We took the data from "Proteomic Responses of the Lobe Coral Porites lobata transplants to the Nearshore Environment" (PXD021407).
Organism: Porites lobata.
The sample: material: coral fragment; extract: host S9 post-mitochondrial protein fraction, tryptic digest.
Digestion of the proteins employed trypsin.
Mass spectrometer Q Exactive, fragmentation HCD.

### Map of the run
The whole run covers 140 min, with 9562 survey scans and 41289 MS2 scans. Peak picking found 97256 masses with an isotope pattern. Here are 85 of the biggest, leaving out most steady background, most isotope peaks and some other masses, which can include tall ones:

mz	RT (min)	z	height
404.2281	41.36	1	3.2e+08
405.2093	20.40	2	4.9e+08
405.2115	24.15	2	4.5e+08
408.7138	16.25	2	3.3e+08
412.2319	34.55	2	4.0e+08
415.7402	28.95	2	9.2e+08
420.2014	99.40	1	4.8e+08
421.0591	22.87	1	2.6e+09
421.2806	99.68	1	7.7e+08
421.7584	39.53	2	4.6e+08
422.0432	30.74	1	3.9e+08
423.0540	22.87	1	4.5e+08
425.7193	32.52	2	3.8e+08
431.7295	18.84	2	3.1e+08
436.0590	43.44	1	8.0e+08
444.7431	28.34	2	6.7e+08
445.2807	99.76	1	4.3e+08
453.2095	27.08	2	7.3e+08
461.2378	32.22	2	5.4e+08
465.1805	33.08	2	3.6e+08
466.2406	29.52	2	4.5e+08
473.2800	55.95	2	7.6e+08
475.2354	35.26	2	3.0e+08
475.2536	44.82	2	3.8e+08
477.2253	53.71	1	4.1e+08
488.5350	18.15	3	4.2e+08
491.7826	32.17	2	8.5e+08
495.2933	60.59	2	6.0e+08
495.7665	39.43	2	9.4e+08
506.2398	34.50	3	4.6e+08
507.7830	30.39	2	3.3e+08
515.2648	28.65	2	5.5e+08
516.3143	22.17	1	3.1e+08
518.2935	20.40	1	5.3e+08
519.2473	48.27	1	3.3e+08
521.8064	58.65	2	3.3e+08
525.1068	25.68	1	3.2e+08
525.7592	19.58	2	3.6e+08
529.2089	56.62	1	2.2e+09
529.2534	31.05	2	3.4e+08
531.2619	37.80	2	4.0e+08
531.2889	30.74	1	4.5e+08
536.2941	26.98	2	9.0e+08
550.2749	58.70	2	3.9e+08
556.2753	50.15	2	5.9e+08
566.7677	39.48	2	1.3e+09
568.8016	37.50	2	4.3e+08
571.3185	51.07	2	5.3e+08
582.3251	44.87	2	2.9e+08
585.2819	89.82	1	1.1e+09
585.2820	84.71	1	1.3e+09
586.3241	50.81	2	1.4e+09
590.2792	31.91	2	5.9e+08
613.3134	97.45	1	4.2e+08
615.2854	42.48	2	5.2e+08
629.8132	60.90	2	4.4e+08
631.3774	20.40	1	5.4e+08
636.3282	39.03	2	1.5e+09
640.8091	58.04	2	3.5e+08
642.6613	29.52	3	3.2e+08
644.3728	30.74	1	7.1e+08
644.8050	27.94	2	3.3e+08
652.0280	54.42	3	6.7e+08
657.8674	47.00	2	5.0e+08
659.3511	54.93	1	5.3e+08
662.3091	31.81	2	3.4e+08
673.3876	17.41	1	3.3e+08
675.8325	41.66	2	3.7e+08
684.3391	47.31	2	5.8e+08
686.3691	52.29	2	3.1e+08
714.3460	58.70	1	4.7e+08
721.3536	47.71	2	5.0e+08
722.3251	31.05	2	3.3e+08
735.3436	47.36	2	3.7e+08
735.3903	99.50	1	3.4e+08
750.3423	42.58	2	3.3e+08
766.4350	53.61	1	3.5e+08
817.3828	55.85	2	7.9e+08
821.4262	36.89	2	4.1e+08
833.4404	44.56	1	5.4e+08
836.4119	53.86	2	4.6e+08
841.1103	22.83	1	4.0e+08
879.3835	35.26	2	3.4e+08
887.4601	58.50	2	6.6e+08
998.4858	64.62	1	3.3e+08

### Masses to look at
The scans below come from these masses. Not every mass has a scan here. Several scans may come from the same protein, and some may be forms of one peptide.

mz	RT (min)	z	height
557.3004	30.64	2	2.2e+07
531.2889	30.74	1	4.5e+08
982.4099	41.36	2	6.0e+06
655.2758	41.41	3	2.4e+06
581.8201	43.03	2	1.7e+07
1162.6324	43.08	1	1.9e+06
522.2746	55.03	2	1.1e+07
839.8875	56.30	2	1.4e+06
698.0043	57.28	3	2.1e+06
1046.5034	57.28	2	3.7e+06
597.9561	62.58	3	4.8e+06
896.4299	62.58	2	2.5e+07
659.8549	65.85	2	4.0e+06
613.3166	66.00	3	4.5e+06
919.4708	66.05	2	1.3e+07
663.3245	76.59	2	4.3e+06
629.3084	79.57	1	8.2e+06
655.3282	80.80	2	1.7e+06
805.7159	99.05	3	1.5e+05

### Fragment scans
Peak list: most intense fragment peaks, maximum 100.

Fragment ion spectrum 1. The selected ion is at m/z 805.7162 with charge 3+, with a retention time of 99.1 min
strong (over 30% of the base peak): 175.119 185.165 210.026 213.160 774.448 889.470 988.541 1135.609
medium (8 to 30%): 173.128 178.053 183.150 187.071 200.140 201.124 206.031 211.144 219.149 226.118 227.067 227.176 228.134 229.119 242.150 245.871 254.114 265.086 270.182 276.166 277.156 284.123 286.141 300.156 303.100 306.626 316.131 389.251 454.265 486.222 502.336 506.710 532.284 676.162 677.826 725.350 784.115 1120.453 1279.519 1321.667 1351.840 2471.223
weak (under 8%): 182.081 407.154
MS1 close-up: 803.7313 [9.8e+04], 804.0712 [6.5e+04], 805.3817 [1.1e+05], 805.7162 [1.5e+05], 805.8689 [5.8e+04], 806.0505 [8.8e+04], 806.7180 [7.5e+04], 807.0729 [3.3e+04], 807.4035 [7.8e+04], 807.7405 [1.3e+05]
Sequence: LVMGGTGC[Carbamidomethyl]MWGEFVDGTNLLTR with an M+1 precursor, high, 90%
Peak assignments:
y1 175.119
a2 185.165
int(GE) 187.071
int(NL-CO) 200.140
b2 213.160
int(LL) 227.176
int(NL) 228.134
y2 276.166
y3 389.251
y4 502.336
y7 774.448
y8 889.470
y9 988.541
y10 1135.609
b12 1279.519
y12 1321.667

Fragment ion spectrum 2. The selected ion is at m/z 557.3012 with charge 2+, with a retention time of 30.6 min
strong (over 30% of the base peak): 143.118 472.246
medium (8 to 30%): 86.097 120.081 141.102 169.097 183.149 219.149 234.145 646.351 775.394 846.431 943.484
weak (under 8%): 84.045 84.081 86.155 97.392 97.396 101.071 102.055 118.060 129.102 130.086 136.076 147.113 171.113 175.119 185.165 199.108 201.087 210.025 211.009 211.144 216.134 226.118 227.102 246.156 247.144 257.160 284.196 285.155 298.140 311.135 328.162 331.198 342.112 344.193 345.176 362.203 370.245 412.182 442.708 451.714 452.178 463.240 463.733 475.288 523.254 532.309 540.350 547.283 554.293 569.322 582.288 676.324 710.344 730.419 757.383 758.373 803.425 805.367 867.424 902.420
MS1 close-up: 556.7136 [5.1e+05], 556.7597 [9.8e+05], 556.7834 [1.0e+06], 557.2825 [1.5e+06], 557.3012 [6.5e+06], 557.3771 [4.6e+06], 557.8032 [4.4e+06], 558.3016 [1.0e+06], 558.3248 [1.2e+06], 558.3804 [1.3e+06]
Sequence: GIPAENGIQSK, very high, 99%
Peak assignments:
immonium E-H2O 84.045
immonium K-NH3 84.081
immonium L/I 86.097
immonium Q 101.071
immonium E 102.055
y1-H2O 129.102
y1-NH3 130.086
int(PA-CO) 141.102
a2 143.118
y1 147.113
int(PA) 169.097
b2 171.113
int(IP-CO) 183.149
int(AE) 201.087
int(IP) 211.144
y2-H2O 216.134
y2 234.145
int(NGI) 285.155
int(PAE) 298.140
y3-H2O 344.193
y3-NH3 345.176
y3 362.203
int(PAEN) 412.182
y9-H2O 2+ 463.240
y9-NH3 2+ 463.733
y9 2+ 472.246
y4 475.288
y5 532.309
a6 554.293
b6 582.288
y6 646.351
y7-H2O 757.383
y7-NH3 758.373
y7 775.394
y8 846.431
y9 943.484

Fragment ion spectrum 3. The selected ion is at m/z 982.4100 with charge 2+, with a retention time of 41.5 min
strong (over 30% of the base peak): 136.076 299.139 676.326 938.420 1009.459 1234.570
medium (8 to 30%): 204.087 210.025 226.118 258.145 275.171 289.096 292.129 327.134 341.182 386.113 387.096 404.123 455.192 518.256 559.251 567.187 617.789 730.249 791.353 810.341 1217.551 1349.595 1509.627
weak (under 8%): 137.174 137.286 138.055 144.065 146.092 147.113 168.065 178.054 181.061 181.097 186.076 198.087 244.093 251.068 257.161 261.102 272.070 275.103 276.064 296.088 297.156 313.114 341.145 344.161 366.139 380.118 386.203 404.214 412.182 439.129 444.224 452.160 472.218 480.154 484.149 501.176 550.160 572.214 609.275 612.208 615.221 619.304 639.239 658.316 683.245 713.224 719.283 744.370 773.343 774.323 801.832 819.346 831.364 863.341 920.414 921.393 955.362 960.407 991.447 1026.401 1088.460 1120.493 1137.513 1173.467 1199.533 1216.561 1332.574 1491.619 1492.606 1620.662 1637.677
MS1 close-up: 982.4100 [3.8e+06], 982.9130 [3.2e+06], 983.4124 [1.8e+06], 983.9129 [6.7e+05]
Sequence: YYQC[Carbamidomethyl]DPQAFDGTNEQK, very high, 99%
Peak assignments:
immonium Y 136.076
y1 147.113
int(PQ) 226.118
int(NE) 244.093
y2-H2O 257.161
y2-NH3 258.145
int(QC[Carbamidomethyl]-CO) 261.102
y2 275.171
int(C[Carbamidomethyl]D) 276.064
int(QC[Carbamidomethyl]) 289.096
int(YQ) 292.129
int(PQA) 297.156
a2 299.139
b2 327.134
int(DPQ) 341.145
y3-H2O 386.203
int(QC[Carbamidomethyl]D) 404.123
y3 404.214
int(DPQA) 412.182
int(PQAF) 444.224
int(YQC[Carbamidomethyl]) 452.160
b3 455.192
int(QC[Carbamidomethyl]DP) 501.176
y4 518.256
int(PQAFD) 559.251
int(YQC[Carbamidomethyl]D) 567.187
y11-NH3 2+ 609.275
b4 615.221
y11 2+ 617.789
y5 619.304
y6-H2O 658.316
y6 676.326
b5-NH3 713.224
b5 730.249
y7-H2O 773.343
y7-NH3 774.323
y7 791.353
y14-H2O 2+ 810.341
y14 2+ 819.346
y8-H2O 920.414
y8-NH3 921.393
y8 938.420
b7 955.362
y9-H2O 991.447
y9 1009.459
b8 1026.401
y10-NH3 1120.493
y10 1137.513
b9 1173.467
y11-H2O 1216.561
y11-NH3 1217.551
y11 1234.570
y12-NH3 1332.574
y12 1349.595
y13-H2O 1491.619
y13-NH3 1492.606
y13 1509.627
y14-NH3 1620.662
y14 1637.677

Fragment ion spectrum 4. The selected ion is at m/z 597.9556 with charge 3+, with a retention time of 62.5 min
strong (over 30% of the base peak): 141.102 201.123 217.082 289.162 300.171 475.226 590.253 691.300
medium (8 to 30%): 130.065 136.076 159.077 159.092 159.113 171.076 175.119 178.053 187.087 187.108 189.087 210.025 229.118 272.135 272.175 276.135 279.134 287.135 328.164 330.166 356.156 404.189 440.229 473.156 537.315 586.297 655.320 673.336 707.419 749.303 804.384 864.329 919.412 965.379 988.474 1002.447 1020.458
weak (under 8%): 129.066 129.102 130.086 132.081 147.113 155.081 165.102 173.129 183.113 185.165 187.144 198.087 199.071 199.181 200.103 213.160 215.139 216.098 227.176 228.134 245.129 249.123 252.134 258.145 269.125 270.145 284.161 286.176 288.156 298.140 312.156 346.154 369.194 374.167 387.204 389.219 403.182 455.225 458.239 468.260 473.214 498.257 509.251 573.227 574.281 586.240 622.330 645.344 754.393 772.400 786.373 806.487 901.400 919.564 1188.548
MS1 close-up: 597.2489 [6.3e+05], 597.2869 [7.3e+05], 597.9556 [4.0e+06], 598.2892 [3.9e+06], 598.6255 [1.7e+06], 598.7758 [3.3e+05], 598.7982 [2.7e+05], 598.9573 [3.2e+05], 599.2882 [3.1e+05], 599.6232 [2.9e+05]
Sequence: LWSAQSVTDLTDADNR, very high, 99%
Peak assignments:
int(SA) 159.077
immonium W 159.092
int(SV-CO) 159.113
int(VT-CO) 173.129
y1 175.119
int(VT-H2O) 183.113
int(SV) 187.108
int(LT-CO) 187.144
int(TD-CO) 189.087
int(QS-H2O) 198.087
int(TD-H2O) 199.071
int(AQ) 200.103
int(VT) 201.123
int(LT) 215.139
int(QS) 216.098
int(TD) 217.082
int(DL) 229.118
int(SAQ-H2O) 269.125
int(SVT-H2O) 270.145
y2-NH3 272.135
a2 272.175
int(SAQ) 287.135
int(SVT) 288.156
y2 289.162
b2 300.171
int(TDL-H2O) 312.156
int(TDL) 330.166
y6 2+ 346.154
b3-H2O 369.194
int(SAQS) 374.167
b3 387.204
int(SVTD) 403.182
y3 404.189
b4-H2O 440.229
b4 458.239
int(WSAQ) 473.214
y4 475.226
y5-NH3 573.227
b5 586.297
y5 590.253
b6-H2O 655.320
b6 673.336
y6 691.300
b7-H2O 754.393
b7 772.400
y7-H2O 786.373
y7 804.384
y8-H2O 901.400
y8 919.412
b9 988.474
y9-H2O 1002.447
y9 1020.458
y11-H2O 1188.548

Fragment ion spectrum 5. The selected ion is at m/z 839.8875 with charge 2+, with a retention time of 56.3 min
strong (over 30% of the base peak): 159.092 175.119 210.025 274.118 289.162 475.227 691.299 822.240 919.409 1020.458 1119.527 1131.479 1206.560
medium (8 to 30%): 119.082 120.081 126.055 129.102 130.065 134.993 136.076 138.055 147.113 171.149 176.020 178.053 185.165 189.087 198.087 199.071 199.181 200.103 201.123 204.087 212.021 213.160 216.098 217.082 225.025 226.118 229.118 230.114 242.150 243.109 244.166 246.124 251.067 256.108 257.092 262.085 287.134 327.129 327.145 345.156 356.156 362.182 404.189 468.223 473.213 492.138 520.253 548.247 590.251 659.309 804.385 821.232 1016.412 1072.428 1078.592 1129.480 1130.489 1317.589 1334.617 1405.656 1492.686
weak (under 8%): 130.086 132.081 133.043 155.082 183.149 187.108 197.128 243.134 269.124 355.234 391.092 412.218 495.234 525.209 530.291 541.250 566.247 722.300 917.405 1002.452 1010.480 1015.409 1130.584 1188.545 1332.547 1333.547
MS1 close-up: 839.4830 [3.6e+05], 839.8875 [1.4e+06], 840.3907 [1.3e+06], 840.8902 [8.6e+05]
Against scan 4, this peptide measures about 113.08 Da lighter. Recurring here: that scan's y2, y3, y4, y5, y6, y7, y8 and y9. Moved by the same mass: scan 4's b3 to 274.118 (b2 here), b4 to 345.156 (b3 here), b5 to 473.213 (b4 here), b7 to 659.309 (b6 here).
Sequence: WSAQSVTDLTDADNR, very high, 99%
Peak assignments:
immonium W 159.092
y1 175.119
int(SV) 187.108
int(TD-CO) 189.087
int(QS-H2O) 198.087
int(TD-H2O) 199.071
int(AQ) 200.103
int(VT) 201.123
int(QS) 216.098
int(TD) 217.082
int(DL) 229.118
a2 246.124
b2-H2O 256.108
int(SAQ-H2O) 269.124
b2 274.118
int(SAQ) 287.134
y2 289.162
b3-H2O 327.145
b3 345.156
y3 404.189
b4 473.213
y4 475.227
y5 590.251
b6 659.309
y6 691.299
y7 804.385
y8 919.409
y9-H2O 1002.452
y9 1020.458
y10 1119.527
y11-H2O 1188.545
y11 1206.560
y12-NH3 1317.589
y12 1334.617
y13 1405.656
y14 1492.686

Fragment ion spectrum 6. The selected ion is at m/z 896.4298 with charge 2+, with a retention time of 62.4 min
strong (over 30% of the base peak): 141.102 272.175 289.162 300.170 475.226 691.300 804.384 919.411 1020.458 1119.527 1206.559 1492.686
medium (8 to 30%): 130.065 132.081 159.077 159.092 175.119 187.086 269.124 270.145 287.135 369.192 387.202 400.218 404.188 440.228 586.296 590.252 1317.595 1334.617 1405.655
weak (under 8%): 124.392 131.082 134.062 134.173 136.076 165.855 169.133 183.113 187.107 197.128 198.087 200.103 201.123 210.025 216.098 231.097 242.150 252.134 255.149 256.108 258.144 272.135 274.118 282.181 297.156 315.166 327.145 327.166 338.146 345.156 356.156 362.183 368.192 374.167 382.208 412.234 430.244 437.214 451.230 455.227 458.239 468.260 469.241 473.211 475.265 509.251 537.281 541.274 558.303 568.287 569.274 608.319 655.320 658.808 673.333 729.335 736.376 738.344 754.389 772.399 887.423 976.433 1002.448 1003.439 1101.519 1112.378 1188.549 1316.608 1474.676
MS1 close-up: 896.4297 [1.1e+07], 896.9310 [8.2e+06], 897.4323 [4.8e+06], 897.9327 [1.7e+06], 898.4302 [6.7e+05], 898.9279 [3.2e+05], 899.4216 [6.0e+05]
Same neutral mass as scan 4, at another charge and at about the same time. Recurring here: that scan's y2, y3, y4, y5, y6, y7, y8 and y9.
Sequence: LWSAQSVTDLTDADNR, very high, 99%
Peak assignments:
int(SA-CO) 131.082
int(SA) 159.077
immonium W 159.092
y1 175.119
int(VT-H2O) 183.113
int(SV) 187.107
int(QS-H2O) 198.087
int(AQ) 200.103
int(VT) 201.123
int(QS) 216.098
int(WS-H2O) 256.108
int(SAQ-H2O) 269.124
y2-NH3 272.135
a2 272.175
int(WS) 274.118
int(SAQ) 287.135
y2 289.162
int(QSV-H2O) 297.156
b2 300.170
int(QSV) 315.166
int(WSA-H2O) 327.145
int(WSA) 345.156
b3-H2O 369.192
int(SAQS) 374.167
b3 387.202
y3 404.188
a4 430.244
b4-H2O 440.228
b4 458.239
int(WSAQ) 473.211
y4 475.226
a5 558.303
b5-H2O 568.287
b5-NH3 569.274
b5 586.296
y5 590.252
b6-H2O 655.320
y12-H2O 2+ 658.808
b6 673.333
y6 691.300
b7-H2O 754.389
b7 772.399
y7 804.384
precursor-H2O 2+ 887.423
y8 919.411
y9-H2O 1002.448
y9-NH3 1003.439
y9 1020.458
y10-H2O 1101.519
y10 1119.527
y11-H2O 1188.549
y11 1206.559
y12-H2O 1316.608
y12-NH3 1317.595
y12 1334.617
y13 1405.655
y14-H2O 1474.676
y14 1492.686

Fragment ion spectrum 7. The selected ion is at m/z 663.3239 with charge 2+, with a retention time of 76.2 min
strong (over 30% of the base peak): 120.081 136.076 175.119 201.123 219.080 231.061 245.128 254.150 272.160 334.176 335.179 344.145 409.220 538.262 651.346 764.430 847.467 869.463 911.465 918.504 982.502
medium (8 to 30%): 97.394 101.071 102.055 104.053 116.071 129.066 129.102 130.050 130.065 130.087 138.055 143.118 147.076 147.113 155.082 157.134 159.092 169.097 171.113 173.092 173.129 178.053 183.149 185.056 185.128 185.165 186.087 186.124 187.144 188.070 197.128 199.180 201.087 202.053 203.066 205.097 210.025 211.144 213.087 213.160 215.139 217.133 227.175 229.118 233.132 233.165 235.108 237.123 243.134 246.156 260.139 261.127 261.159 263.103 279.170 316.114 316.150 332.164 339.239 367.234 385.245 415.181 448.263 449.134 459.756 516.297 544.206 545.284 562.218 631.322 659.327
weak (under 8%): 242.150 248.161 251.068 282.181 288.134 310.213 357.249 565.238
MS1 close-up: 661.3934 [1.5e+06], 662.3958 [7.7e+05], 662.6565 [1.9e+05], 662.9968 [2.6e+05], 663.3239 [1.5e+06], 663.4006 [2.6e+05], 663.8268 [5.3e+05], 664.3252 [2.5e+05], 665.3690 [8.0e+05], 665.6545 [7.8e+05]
Sequence: DDIAM[Oxidation]ILEYAR, very high, 99%
Peak assignments:
immonium E 102.055
immonium M 104.053
immonium Y 136.076
y1 175.119
a2 203.066
b2 231.061
y2 246.156
a3 316.150
int(IAM[Oxidation]) 332.164
b3 344.145
y3 409.220
b4 415.181
y4 538.262
b5-H2O 544.206
b5 562.218
precursor-CH4SO 2+ 631.322
y5 651.346
y6 764.430
y7-CH4SO 847.467
y7 911.465
y8-CH4SO 918.504
y8 982.502

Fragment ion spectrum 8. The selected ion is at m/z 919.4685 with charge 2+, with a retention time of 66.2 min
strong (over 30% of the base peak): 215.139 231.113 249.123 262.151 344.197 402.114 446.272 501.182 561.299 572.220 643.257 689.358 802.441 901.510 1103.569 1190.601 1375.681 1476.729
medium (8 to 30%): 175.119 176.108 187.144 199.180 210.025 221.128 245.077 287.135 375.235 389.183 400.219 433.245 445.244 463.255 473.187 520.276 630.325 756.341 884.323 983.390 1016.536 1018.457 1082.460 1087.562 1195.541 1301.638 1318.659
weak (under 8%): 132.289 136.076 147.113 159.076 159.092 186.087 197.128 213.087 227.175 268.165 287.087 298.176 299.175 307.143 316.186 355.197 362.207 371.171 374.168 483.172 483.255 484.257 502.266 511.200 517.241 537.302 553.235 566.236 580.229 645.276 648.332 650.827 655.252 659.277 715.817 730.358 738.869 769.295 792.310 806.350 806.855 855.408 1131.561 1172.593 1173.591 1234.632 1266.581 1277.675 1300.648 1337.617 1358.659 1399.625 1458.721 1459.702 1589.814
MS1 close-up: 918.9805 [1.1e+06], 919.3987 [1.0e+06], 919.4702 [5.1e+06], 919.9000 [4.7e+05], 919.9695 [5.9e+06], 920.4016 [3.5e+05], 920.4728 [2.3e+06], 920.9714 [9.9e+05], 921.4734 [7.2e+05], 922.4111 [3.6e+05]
Sequence: FTITGQSSDVLQDAISR, very high, 99%
Peak assignments:
int(TG) 159.076
y1 175.119
int(GQ) 186.087
int(TI-CO) 187.144
int(TI-H2O) 197.128
int(TI) 215.139
a2 221.128
b2-H2O 231.113
b2 249.123
y2 262.151
int(TGQ) 287.135
int(TIT-H2O) 298.176
int(TIT) 316.186
b3-H2O 344.197
b3 362.207
int(TGQS) 374.168
y3 375.235
int(ITGQ) 400.219
b4-H2O 445.244
y4 446.272
b4 463.255
b5-H2O 502.266
b5 520.276
y5 561.299
b6-H2O 630.325
b6 648.332
y12-H2O 2+ 650.827
y6 689.358
y14-NH3 2+ 730.358
y14 2+ 738.869
y7 802.441
y8 901.510
y9 1016.536
y10 1103.569
b11-H2O 1131.561
y11-H2O 1172.593
y11-H2O M+1 1173.591
y11 1190.601
y12-H2O 1300.648
y12-NH3 1301.638
y12 1318.659
y13-NH3 1358.659
y13 1375.681
y14-H2O 1458.721
y14-NH3 1459.702
y14 1476.729
y15 1589.814

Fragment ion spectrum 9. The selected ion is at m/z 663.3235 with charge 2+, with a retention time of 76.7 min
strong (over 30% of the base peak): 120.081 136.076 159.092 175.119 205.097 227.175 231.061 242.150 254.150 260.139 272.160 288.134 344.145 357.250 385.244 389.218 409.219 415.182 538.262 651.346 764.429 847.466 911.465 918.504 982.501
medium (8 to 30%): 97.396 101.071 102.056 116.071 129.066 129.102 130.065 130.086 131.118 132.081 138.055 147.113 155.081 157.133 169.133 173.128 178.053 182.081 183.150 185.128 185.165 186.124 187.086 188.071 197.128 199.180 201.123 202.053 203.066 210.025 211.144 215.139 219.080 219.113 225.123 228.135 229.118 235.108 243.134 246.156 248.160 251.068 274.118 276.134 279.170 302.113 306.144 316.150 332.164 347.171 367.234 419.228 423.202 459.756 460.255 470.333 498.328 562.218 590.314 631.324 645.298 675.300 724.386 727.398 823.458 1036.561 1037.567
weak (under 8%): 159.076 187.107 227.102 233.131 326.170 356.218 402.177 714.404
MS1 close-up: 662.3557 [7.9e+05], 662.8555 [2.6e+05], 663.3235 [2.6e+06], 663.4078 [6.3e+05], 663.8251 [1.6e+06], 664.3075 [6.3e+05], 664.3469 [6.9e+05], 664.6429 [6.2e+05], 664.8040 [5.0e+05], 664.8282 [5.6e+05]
Same precursor as scan 7 and at about the same time. Shared peaks include that scan's y1, y2, y3, y4, y5, y6, y7 and y8.
Sequence: DDIAM[Oxidation]ILEYAR, very high, 99%
Peak assignments:
immonium E 102.056
immonium Y 136.076
y1 175.119
a2 203.066
b2 231.061
y2 246.156
a3 316.150
int(IAM[Oxidation]) 332.164
b3 344.145
int(ILE) 356.218
y3 409.219
b4 415.182
y4 538.262
b5 562.218
precursor-CH4SO 2+ 631.324
y5 651.346
b6 675.300
b7-CH4SO 724.386
y6 764.429
y7-CH4SO 847.466
y7 911.465
y8-CH4SO 918.504
y8 982.501

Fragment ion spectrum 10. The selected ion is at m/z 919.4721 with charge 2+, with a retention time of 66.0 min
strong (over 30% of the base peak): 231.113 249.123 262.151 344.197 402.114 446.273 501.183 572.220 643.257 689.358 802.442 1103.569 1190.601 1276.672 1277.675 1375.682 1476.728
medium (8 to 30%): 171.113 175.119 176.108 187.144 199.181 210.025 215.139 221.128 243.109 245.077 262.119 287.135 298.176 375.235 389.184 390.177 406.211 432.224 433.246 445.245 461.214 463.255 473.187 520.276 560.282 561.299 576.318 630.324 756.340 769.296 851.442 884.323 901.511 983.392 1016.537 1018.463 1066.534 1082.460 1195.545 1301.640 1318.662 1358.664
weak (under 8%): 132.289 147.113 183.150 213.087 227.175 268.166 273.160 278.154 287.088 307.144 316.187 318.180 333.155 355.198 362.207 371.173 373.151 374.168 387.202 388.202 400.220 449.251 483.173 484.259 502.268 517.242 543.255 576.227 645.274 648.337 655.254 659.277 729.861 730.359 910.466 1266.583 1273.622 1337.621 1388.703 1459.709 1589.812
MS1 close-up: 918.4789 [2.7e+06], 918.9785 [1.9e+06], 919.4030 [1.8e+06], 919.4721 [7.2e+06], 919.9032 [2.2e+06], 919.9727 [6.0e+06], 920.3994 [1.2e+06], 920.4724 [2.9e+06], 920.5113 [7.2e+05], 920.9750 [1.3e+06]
The same precursor as scan 8 and at about the same time. Shared peaks include that scan's y8, y9, y10, y11, y12, y13, y14 and y15.
Sequence: FTITGQSSDVLQDAISR, very high, 99%
Peak assignments:
y1 175.119
int(TI-CO) 187.144
int(TI) 215.139
a2 221.128
b2-H2O 231.113
b2 249.123
y2 262.151
int(TGQ) 287.135
int(TIT-H2O) 298.176
int(TIT) 316.187
b3-H2O 344.197
b3 362.207
int(TGQS) 374.168
y3 375.235
int(ITGQ) 400.220
b4-H2O 445.245
y4 446.273
b4 463.255
b5-H2O 502.268
b5 520.276
y5 561.299
b6-H2O 630.324
b6 648.337
y6 689.358
y14-H2O 2+ 729.861
y14-NH3 2+ 730.359
y7 802.442
y8 901.511
precursor-H2O 2+ 910.466
y9 1016.537
y10 1103.569
y11 1190.601
y12-NH3 1301.640
y12 1318.662
y13-NH3 1358.664
y13 1375.682
y14-NH3 1459.709
y14 1476.728
y15 1589.812

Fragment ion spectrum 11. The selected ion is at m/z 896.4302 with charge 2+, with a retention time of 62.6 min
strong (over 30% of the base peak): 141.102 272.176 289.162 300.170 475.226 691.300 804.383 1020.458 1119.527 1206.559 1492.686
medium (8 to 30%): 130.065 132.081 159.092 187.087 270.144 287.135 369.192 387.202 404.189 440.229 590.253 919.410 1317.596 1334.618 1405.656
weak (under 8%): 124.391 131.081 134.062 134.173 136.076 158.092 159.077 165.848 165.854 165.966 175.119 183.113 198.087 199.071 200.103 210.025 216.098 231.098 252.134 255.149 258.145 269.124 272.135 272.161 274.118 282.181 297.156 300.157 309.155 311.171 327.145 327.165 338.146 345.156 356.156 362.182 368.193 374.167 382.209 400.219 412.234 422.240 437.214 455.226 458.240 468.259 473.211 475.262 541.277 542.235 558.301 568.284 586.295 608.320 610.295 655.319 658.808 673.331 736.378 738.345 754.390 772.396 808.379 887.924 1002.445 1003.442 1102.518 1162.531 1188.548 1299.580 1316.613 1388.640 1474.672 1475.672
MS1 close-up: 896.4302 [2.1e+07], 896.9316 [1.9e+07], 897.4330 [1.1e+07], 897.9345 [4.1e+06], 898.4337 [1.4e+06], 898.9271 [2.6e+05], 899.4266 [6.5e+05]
The same precursor as scan 6 and at about the same time. The peaks in common include that scan's y7, y8, y9, y10, y11, y12, y13 and y14.
Sequence: LWSAQSVTDLTDADNR, very high, 99%
Peak assignments:
int(SA-CO) 131.081
y1-NH3 158.092
int(SA) 159.077
immonium W 159.092
y1 175.119
int(QS-H2O) 198.087
int(AQ) 200.103
int(QS) 216.098
int(SAQ-H2O) 269.124
y2-NH3 272.135
a2 272.176
int(WS) 274.118
int(SAQ) 287.135
y2 289.162
b2 300.170
int(WSA-H2O) 327.145
int(WSA) 345.156
b3-H2O 369.192
int(SAQS) 374.167
b3 387.202
y3 404.189
b4-H2O 440.229
b4 458.240
int(WSAQ) 473.211
y4 475.226
a5 558.301
b5-H2O 568.284
b5 586.295
y5 590.253
b6-H2O 655.319
y12-H2O 2+ 658.808
b6 673.331
y6 691.300
b7-H2O 754.390
b7 772.396
y7 804.383
precursor-NH3 2+ 887.924
y8 919.410
y9-H2O 1002.445
y9-H2O M+1 1003.442
y9 1020.458
y10 1119.527
y11-H2O 1188.548
y11 1206.559
y12-H2O 1316.613
y12-NH3 1317.596
y12 1334.618
y13-NH3 1388.640
y13 1405.656
y14-H2O 1474.672
y14-NH3 1475.672
y14 1492.686

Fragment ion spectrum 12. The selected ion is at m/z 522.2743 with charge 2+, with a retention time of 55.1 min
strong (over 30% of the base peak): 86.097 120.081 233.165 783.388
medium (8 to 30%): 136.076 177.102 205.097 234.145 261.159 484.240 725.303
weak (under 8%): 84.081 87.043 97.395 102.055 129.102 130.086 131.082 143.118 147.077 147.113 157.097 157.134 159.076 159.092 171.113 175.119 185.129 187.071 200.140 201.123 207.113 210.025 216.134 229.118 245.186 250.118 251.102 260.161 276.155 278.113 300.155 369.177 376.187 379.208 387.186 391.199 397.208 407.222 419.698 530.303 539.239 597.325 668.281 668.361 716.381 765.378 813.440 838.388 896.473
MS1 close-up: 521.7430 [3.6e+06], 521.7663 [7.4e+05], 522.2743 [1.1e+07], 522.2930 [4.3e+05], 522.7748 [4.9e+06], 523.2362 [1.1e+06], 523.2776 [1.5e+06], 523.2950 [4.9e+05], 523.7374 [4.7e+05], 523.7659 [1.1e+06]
Sequence: FLDALSYSK, very high, 99%
Peak assignments:
immonium K-NH3 84.081
immonium L/I 86.097
immonium F 120.081
y1-H2O 129.102
y1-NH3 130.086
immonium Y 136.076
y1 147.113
int(AL-CO) 157.134
int(DA-CO) 159.076
int(AL) 185.129
int(DA) 187.071
int(LS) 201.123
y2-H2O 216.134
int(LD) 229.118
a2 233.165
y2 234.145
int(SY) 251.102
b2 261.159
int(LDA) 300.155
b3 376.187
int(DALS) 387.186
y3 397.208
y4 484.240
y5 597.325
y6 668.361
y7-H2O 765.378
y7 783.388
y8 896.473

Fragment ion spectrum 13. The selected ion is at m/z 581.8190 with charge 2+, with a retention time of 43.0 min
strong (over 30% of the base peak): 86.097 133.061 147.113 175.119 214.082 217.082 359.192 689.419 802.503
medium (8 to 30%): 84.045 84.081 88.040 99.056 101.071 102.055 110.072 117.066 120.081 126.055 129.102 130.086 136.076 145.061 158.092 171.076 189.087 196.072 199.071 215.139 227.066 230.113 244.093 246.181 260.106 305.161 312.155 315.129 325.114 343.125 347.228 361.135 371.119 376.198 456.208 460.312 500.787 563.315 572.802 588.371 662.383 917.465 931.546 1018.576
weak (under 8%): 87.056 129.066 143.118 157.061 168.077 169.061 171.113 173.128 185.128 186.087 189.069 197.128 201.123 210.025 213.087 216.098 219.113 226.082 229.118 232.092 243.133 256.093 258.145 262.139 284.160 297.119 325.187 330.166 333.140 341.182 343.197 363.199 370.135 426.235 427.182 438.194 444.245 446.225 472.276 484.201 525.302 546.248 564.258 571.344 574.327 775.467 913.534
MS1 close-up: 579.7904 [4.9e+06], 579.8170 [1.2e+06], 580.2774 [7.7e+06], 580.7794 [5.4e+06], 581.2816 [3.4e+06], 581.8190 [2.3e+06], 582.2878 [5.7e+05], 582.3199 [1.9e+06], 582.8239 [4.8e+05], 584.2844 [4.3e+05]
Sequence: GSSEITQLTVK, very high, 99%
Peak assignments:
immonium E-H2O 84.045
immonium K-NH3 84.081
immonium L/I 86.097
immonium Q 101.071
immonium E 102.055
a2 117.066
y1-H2O 129.102
y1-NH3 130.086
b2 145.061
y1 147.113
b3-H2O 214.082
b3 232.092
y2 246.181
int(SEI-H2O) 312.155
int(ITQ-H2O) 325.187
int(SEI) 330.166
a4 333.140
b4-H2O 343.125
int(ITQ) 343.197
y3 347.228
b4 361.135
int(TQLT) 444.245
b5-H2O 456.208
y4 460.312
y9-H2O 2+ 500.787
y5-NH3 571.344
y5 588.371
y6 689.419
y7 802.503
y8-H2O 913.534
b9 917.465
y8 931.546
y9 1018.576

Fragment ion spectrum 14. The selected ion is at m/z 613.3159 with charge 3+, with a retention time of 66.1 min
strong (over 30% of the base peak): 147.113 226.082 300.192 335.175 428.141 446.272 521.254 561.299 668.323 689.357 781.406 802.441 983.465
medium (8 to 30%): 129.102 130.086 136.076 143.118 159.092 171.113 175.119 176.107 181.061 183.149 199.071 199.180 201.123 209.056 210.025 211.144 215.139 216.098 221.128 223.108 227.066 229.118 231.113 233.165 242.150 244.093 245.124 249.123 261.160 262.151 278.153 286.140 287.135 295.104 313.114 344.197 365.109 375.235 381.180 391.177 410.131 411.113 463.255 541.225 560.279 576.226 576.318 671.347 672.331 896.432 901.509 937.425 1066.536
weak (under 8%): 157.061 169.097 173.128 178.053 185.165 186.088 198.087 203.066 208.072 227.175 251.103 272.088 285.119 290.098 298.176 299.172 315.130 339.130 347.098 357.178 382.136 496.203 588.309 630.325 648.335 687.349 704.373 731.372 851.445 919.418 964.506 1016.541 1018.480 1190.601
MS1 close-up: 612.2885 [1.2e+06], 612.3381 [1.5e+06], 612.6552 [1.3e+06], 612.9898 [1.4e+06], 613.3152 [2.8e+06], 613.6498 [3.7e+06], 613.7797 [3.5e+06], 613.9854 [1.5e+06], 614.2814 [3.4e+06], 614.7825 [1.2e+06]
Same neutral mass as scan 8, at another charge and at about the same time. Recurring here: that scan's y3, y4, y5, y6, y7, y8, y9 and y11.
Sequence: FTITGQSSDVLQDAISR, very high, 99%
Peak assignments:
y1 175.119
a2 221.128
b2-H2O 231.113
y2-NH3 245.124
b2 249.123
y2 262.151
int(SSD-H2O) 272.088
int(TGQ) 287.135
int(SSD) 290.098
int(QDA) 315.130
b3-H2O 344.197
int(LQD) 357.178
y3 375.235
y4 446.272
b4 463.255
y5 561.299
b6-H2O 630.325
b6 648.335
y6-H2O 671.347
y6-NH3 672.331
y6 689.357
y7 802.441
y8 901.509
b9-H2O 919.418
b9 937.425
y9 1016.541
b10-H2O 1018.480
y11 1190.601

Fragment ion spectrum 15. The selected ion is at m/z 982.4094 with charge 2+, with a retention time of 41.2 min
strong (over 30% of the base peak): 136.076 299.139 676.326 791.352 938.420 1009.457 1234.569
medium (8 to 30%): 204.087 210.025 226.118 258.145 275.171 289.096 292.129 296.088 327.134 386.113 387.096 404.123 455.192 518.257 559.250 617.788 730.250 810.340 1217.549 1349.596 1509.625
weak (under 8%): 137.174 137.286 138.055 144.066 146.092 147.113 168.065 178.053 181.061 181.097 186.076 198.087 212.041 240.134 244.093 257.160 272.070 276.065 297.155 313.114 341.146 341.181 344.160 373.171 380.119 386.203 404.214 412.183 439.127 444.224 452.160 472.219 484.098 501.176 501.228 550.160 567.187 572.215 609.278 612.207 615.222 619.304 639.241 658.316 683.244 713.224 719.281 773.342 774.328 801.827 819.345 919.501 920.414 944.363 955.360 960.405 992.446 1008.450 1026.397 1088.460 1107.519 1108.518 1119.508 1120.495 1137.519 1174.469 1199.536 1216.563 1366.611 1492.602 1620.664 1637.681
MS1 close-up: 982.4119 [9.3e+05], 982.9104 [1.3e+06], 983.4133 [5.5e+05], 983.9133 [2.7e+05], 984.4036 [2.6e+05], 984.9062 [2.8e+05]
The same precursor as scan 3 and at about the same time. The peaks in common include that scan's y9, y10, y11, y11 2+, y12, y13, y14 and y14 2+.
Sequence: YYQC[Carbamidomethyl]DPQAFDGTNEQK, very high, 99%
Peak assignments:
immonium Y 136.076
y1 147.113
int(PQ) 226.118
int(NE) 244.093
y2-H2O 257.160
y2-NH3 258.145
y2 275.171
int(C[Carbamidomethyl]D) 276.065
int(QC[Carbamidomethyl]) 289.096
int(YQ) 292.129
int(PQA) 297.155
a2 299.139
b2 327.134
int(DPQ) 341.146
y3-H2O 386.203
int(QC[Carbamidomethyl]D) 404.123
y3 404.214
int(DPQA) 412.183
int(PQAF) 444.224
int(YQC[Carbamidomethyl]) 452.160
b3 455.192
int(QC[Carbamidomethyl]DP) 501.176
y4-NH3 501.228
y4 518.257
int(PQAFD) 559.250
int(YQC[Carbamidomethyl]D) 567.187
y11-NH3 2+ 609.278
b4 615.222
y11 2+ 617.788
y5 619.304
y6-H2O 658.316
y6 676.326
b5-NH3 713.224
b5 730.250
y7-H2O 773.342
y7-NH3 774.328
y7 791.352
y14-H2O 2+ 810.340
y14 2+ 819.345
y8-H2O 920.414
y8 938.420
b7 955.360
y9 1009.457
b8 1026.397
y10-H2O 1119.508
y10-NH3 1120.495
y10 1137.519
y11-H2O 1216.563
y11-NH3 1217.549
y11 1234.569
y12 1349.596
y13-NH3 1492.602
y13 1509.625
y14-NH3 1620.664
y14 1637.681

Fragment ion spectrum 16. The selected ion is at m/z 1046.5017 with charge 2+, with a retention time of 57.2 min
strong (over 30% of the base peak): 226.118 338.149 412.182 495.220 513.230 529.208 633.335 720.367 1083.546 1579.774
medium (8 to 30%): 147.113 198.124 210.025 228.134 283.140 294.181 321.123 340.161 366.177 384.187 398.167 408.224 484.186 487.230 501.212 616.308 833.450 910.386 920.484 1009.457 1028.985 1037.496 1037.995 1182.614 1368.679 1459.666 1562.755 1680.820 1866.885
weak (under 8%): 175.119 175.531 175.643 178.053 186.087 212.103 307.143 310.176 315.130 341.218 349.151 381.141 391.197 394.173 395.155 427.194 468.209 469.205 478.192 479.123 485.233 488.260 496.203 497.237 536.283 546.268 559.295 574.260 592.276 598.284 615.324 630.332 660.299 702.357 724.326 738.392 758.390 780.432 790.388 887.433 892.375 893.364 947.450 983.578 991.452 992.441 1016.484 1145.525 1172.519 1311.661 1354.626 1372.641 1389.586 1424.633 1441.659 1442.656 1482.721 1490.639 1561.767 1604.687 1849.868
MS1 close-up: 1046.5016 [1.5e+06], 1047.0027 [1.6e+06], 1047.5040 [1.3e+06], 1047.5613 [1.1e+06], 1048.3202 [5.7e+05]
Sequence: PQGETPNGEVYSLSPQNFK, very high, 99%
Peak assignments:
y1 147.113
int(QG) 186.087
a2 198.124
int(PN) 212.103
b2 226.118
b3 283.140
y2 294.181
int(QGE) 315.130
int(PQN) 340.161
a4 384.187
y3-NH3 391.197
b4-H2O 394.173
b4-NH3 395.155
int(PNGE) 398.167
y3 408.224
b4 412.182
int(SPQN) 427.194
a5 485.233
int(PQNF) 487.230
b5-H2O 495.220
b5-NH3 496.203
int(PNGEV) 497.237
b5 513.230
y4 536.283
b6-H2O 592.276
y5-NH3 616.308
y5 633.335
int(PNGEVY) 660.299
y6-H2O 702.357
y6 720.367
b7 724.326
y14 2+ 790.388
y7 833.450
b9-H2O 892.375
b9-NH3 893.364
b9 910.386
y8 920.484
b10-H2O 991.452
b10 1009.457
precursor-H2O 2+ 1037.496
precursor-NH3 2+ 1037.995
y9 1083.546
b11 1172.519
y10 1182.614
y11 1311.661
b13-H2O 1354.626
y12 1368.679
b13 1372.641
b14-H2O 1441.659
b14-H2O M+1 1442.656
b14 1459.666
y13 1482.721
y14-H2O 1561.767
y14-NH3 1562.755
y14 1579.774
y15 1680.820
y17-NH3 1849.868
y17 1866.885

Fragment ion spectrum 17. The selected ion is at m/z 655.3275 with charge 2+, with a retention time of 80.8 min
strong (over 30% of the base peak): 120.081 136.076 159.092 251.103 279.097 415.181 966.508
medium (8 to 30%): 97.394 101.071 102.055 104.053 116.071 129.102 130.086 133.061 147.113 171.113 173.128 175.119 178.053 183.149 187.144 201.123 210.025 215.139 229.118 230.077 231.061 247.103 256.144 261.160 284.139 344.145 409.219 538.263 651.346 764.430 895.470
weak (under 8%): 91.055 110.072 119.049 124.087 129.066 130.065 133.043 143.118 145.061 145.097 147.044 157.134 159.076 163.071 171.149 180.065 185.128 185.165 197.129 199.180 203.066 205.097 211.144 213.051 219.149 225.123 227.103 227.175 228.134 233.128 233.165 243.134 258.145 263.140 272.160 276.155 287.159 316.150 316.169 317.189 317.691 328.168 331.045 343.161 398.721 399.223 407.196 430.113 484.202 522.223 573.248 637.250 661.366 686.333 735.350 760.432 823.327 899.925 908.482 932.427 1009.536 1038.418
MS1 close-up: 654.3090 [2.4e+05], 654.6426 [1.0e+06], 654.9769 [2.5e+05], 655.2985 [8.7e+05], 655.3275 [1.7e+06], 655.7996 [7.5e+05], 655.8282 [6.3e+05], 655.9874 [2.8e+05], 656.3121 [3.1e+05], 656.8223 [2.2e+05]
Compared with scan 9, this peptide measures about 15.99 Da lighter. Recurring here: scan 9's b2, b3, b4, y1, y3, y4, y5 and y6. Shifted by that mass: scan 9's y7 to 895.470, y8 to 966.508.
Sequence: DDIAMILEYAR, very high, 99%
Peak assignments:
immonium E 102.055
immonium M 104.053
immonium Y 136.076
y1 175.119
a2 203.066
b2-H2O 213.051
b2 231.061
a3 316.150
int(IAM) 316.169
b3 344.145
y3 409.219
b4 415.181
y4 538.263
y5 651.346
y6 764.430
y7 895.470
y8 966.508

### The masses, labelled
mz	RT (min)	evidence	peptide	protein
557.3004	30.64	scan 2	GIPAENGIQSK	Beta-hexosaminidase (A0ABN8PAA2)
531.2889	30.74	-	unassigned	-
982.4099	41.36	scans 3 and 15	YYQC[Carbamidomethyl]DPQAFDGTNEQK	Beta-hexosaminidase (A0ABN8PAA2)
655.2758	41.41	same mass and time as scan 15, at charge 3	YYQC[Carbamidomethyl]DPQAFDGTNEQK	Beta-hexosaminidase (A0ABN8PAA2)
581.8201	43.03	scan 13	GSSEITQLTVK	Beta-hexosaminidase (A0ABN8PAA2)
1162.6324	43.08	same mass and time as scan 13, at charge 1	GSSEITQLTVK	Beta-hexosaminidase (A0ABN8PAA2)
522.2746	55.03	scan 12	FLDALSYSK	Beta-hexosaminidase (A0ABN8PAA2)
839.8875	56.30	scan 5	WSAQSVTDLTDADNR	Beta-hexosaminidase (A0ABN8PAA2)
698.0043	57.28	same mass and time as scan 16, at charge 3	PQGETPNGEVYSLSPQNFK	Beta-hexosaminidase (A0ABN8PAA2)
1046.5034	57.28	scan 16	PQGETPNGEVYSLSPQNFK	Beta-hexosaminidase (A0ABN8PAA2)
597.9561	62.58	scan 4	LWSAQSVTDLTDADNR	Beta-hexosaminidase (A0ABN8PAA2)
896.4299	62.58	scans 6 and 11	LWSAQSVTDLTDADNR	Beta-hexosaminidase (A0ABN8PAA2)
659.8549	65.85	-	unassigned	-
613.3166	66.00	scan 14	FTITGQSSDVLQDAISR	Beta-hexosaminidase (A0ABN8PAA2)
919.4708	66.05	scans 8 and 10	FTITGQSSDVLQDAISR	Beta-hexosaminidase (A0ABN8PAA2)
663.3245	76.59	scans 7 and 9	DDIAM[Oxidation]ILEYAR	Beta-hexosaminidase (A0ABN8PAA2)
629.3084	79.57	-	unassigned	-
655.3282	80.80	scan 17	DDIAMILEYAR	Beta-hexosaminidase (A0ABN8PAA2)
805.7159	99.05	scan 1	LVMGGTGC[Carbamidomethyl]MWGEFVDGTNLLTR with an M+1 precursor	Beta-hexosaminidase (A0ABN8PAA2)

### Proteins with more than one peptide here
- Scans 1, 2, 3, 4, 5, 6, 7, 8, 9, 10, 11, 12, 13, 14, 15, 16 and 17: 10 peptides of Beta-hexosaminidase (PLOB_00038396, A0ABN8PAA2). These scans cover residues 57-92, 117-127, 216-224, 264-274, 456-471, 473-494, 506-521 and 533-543 of its 552 residues.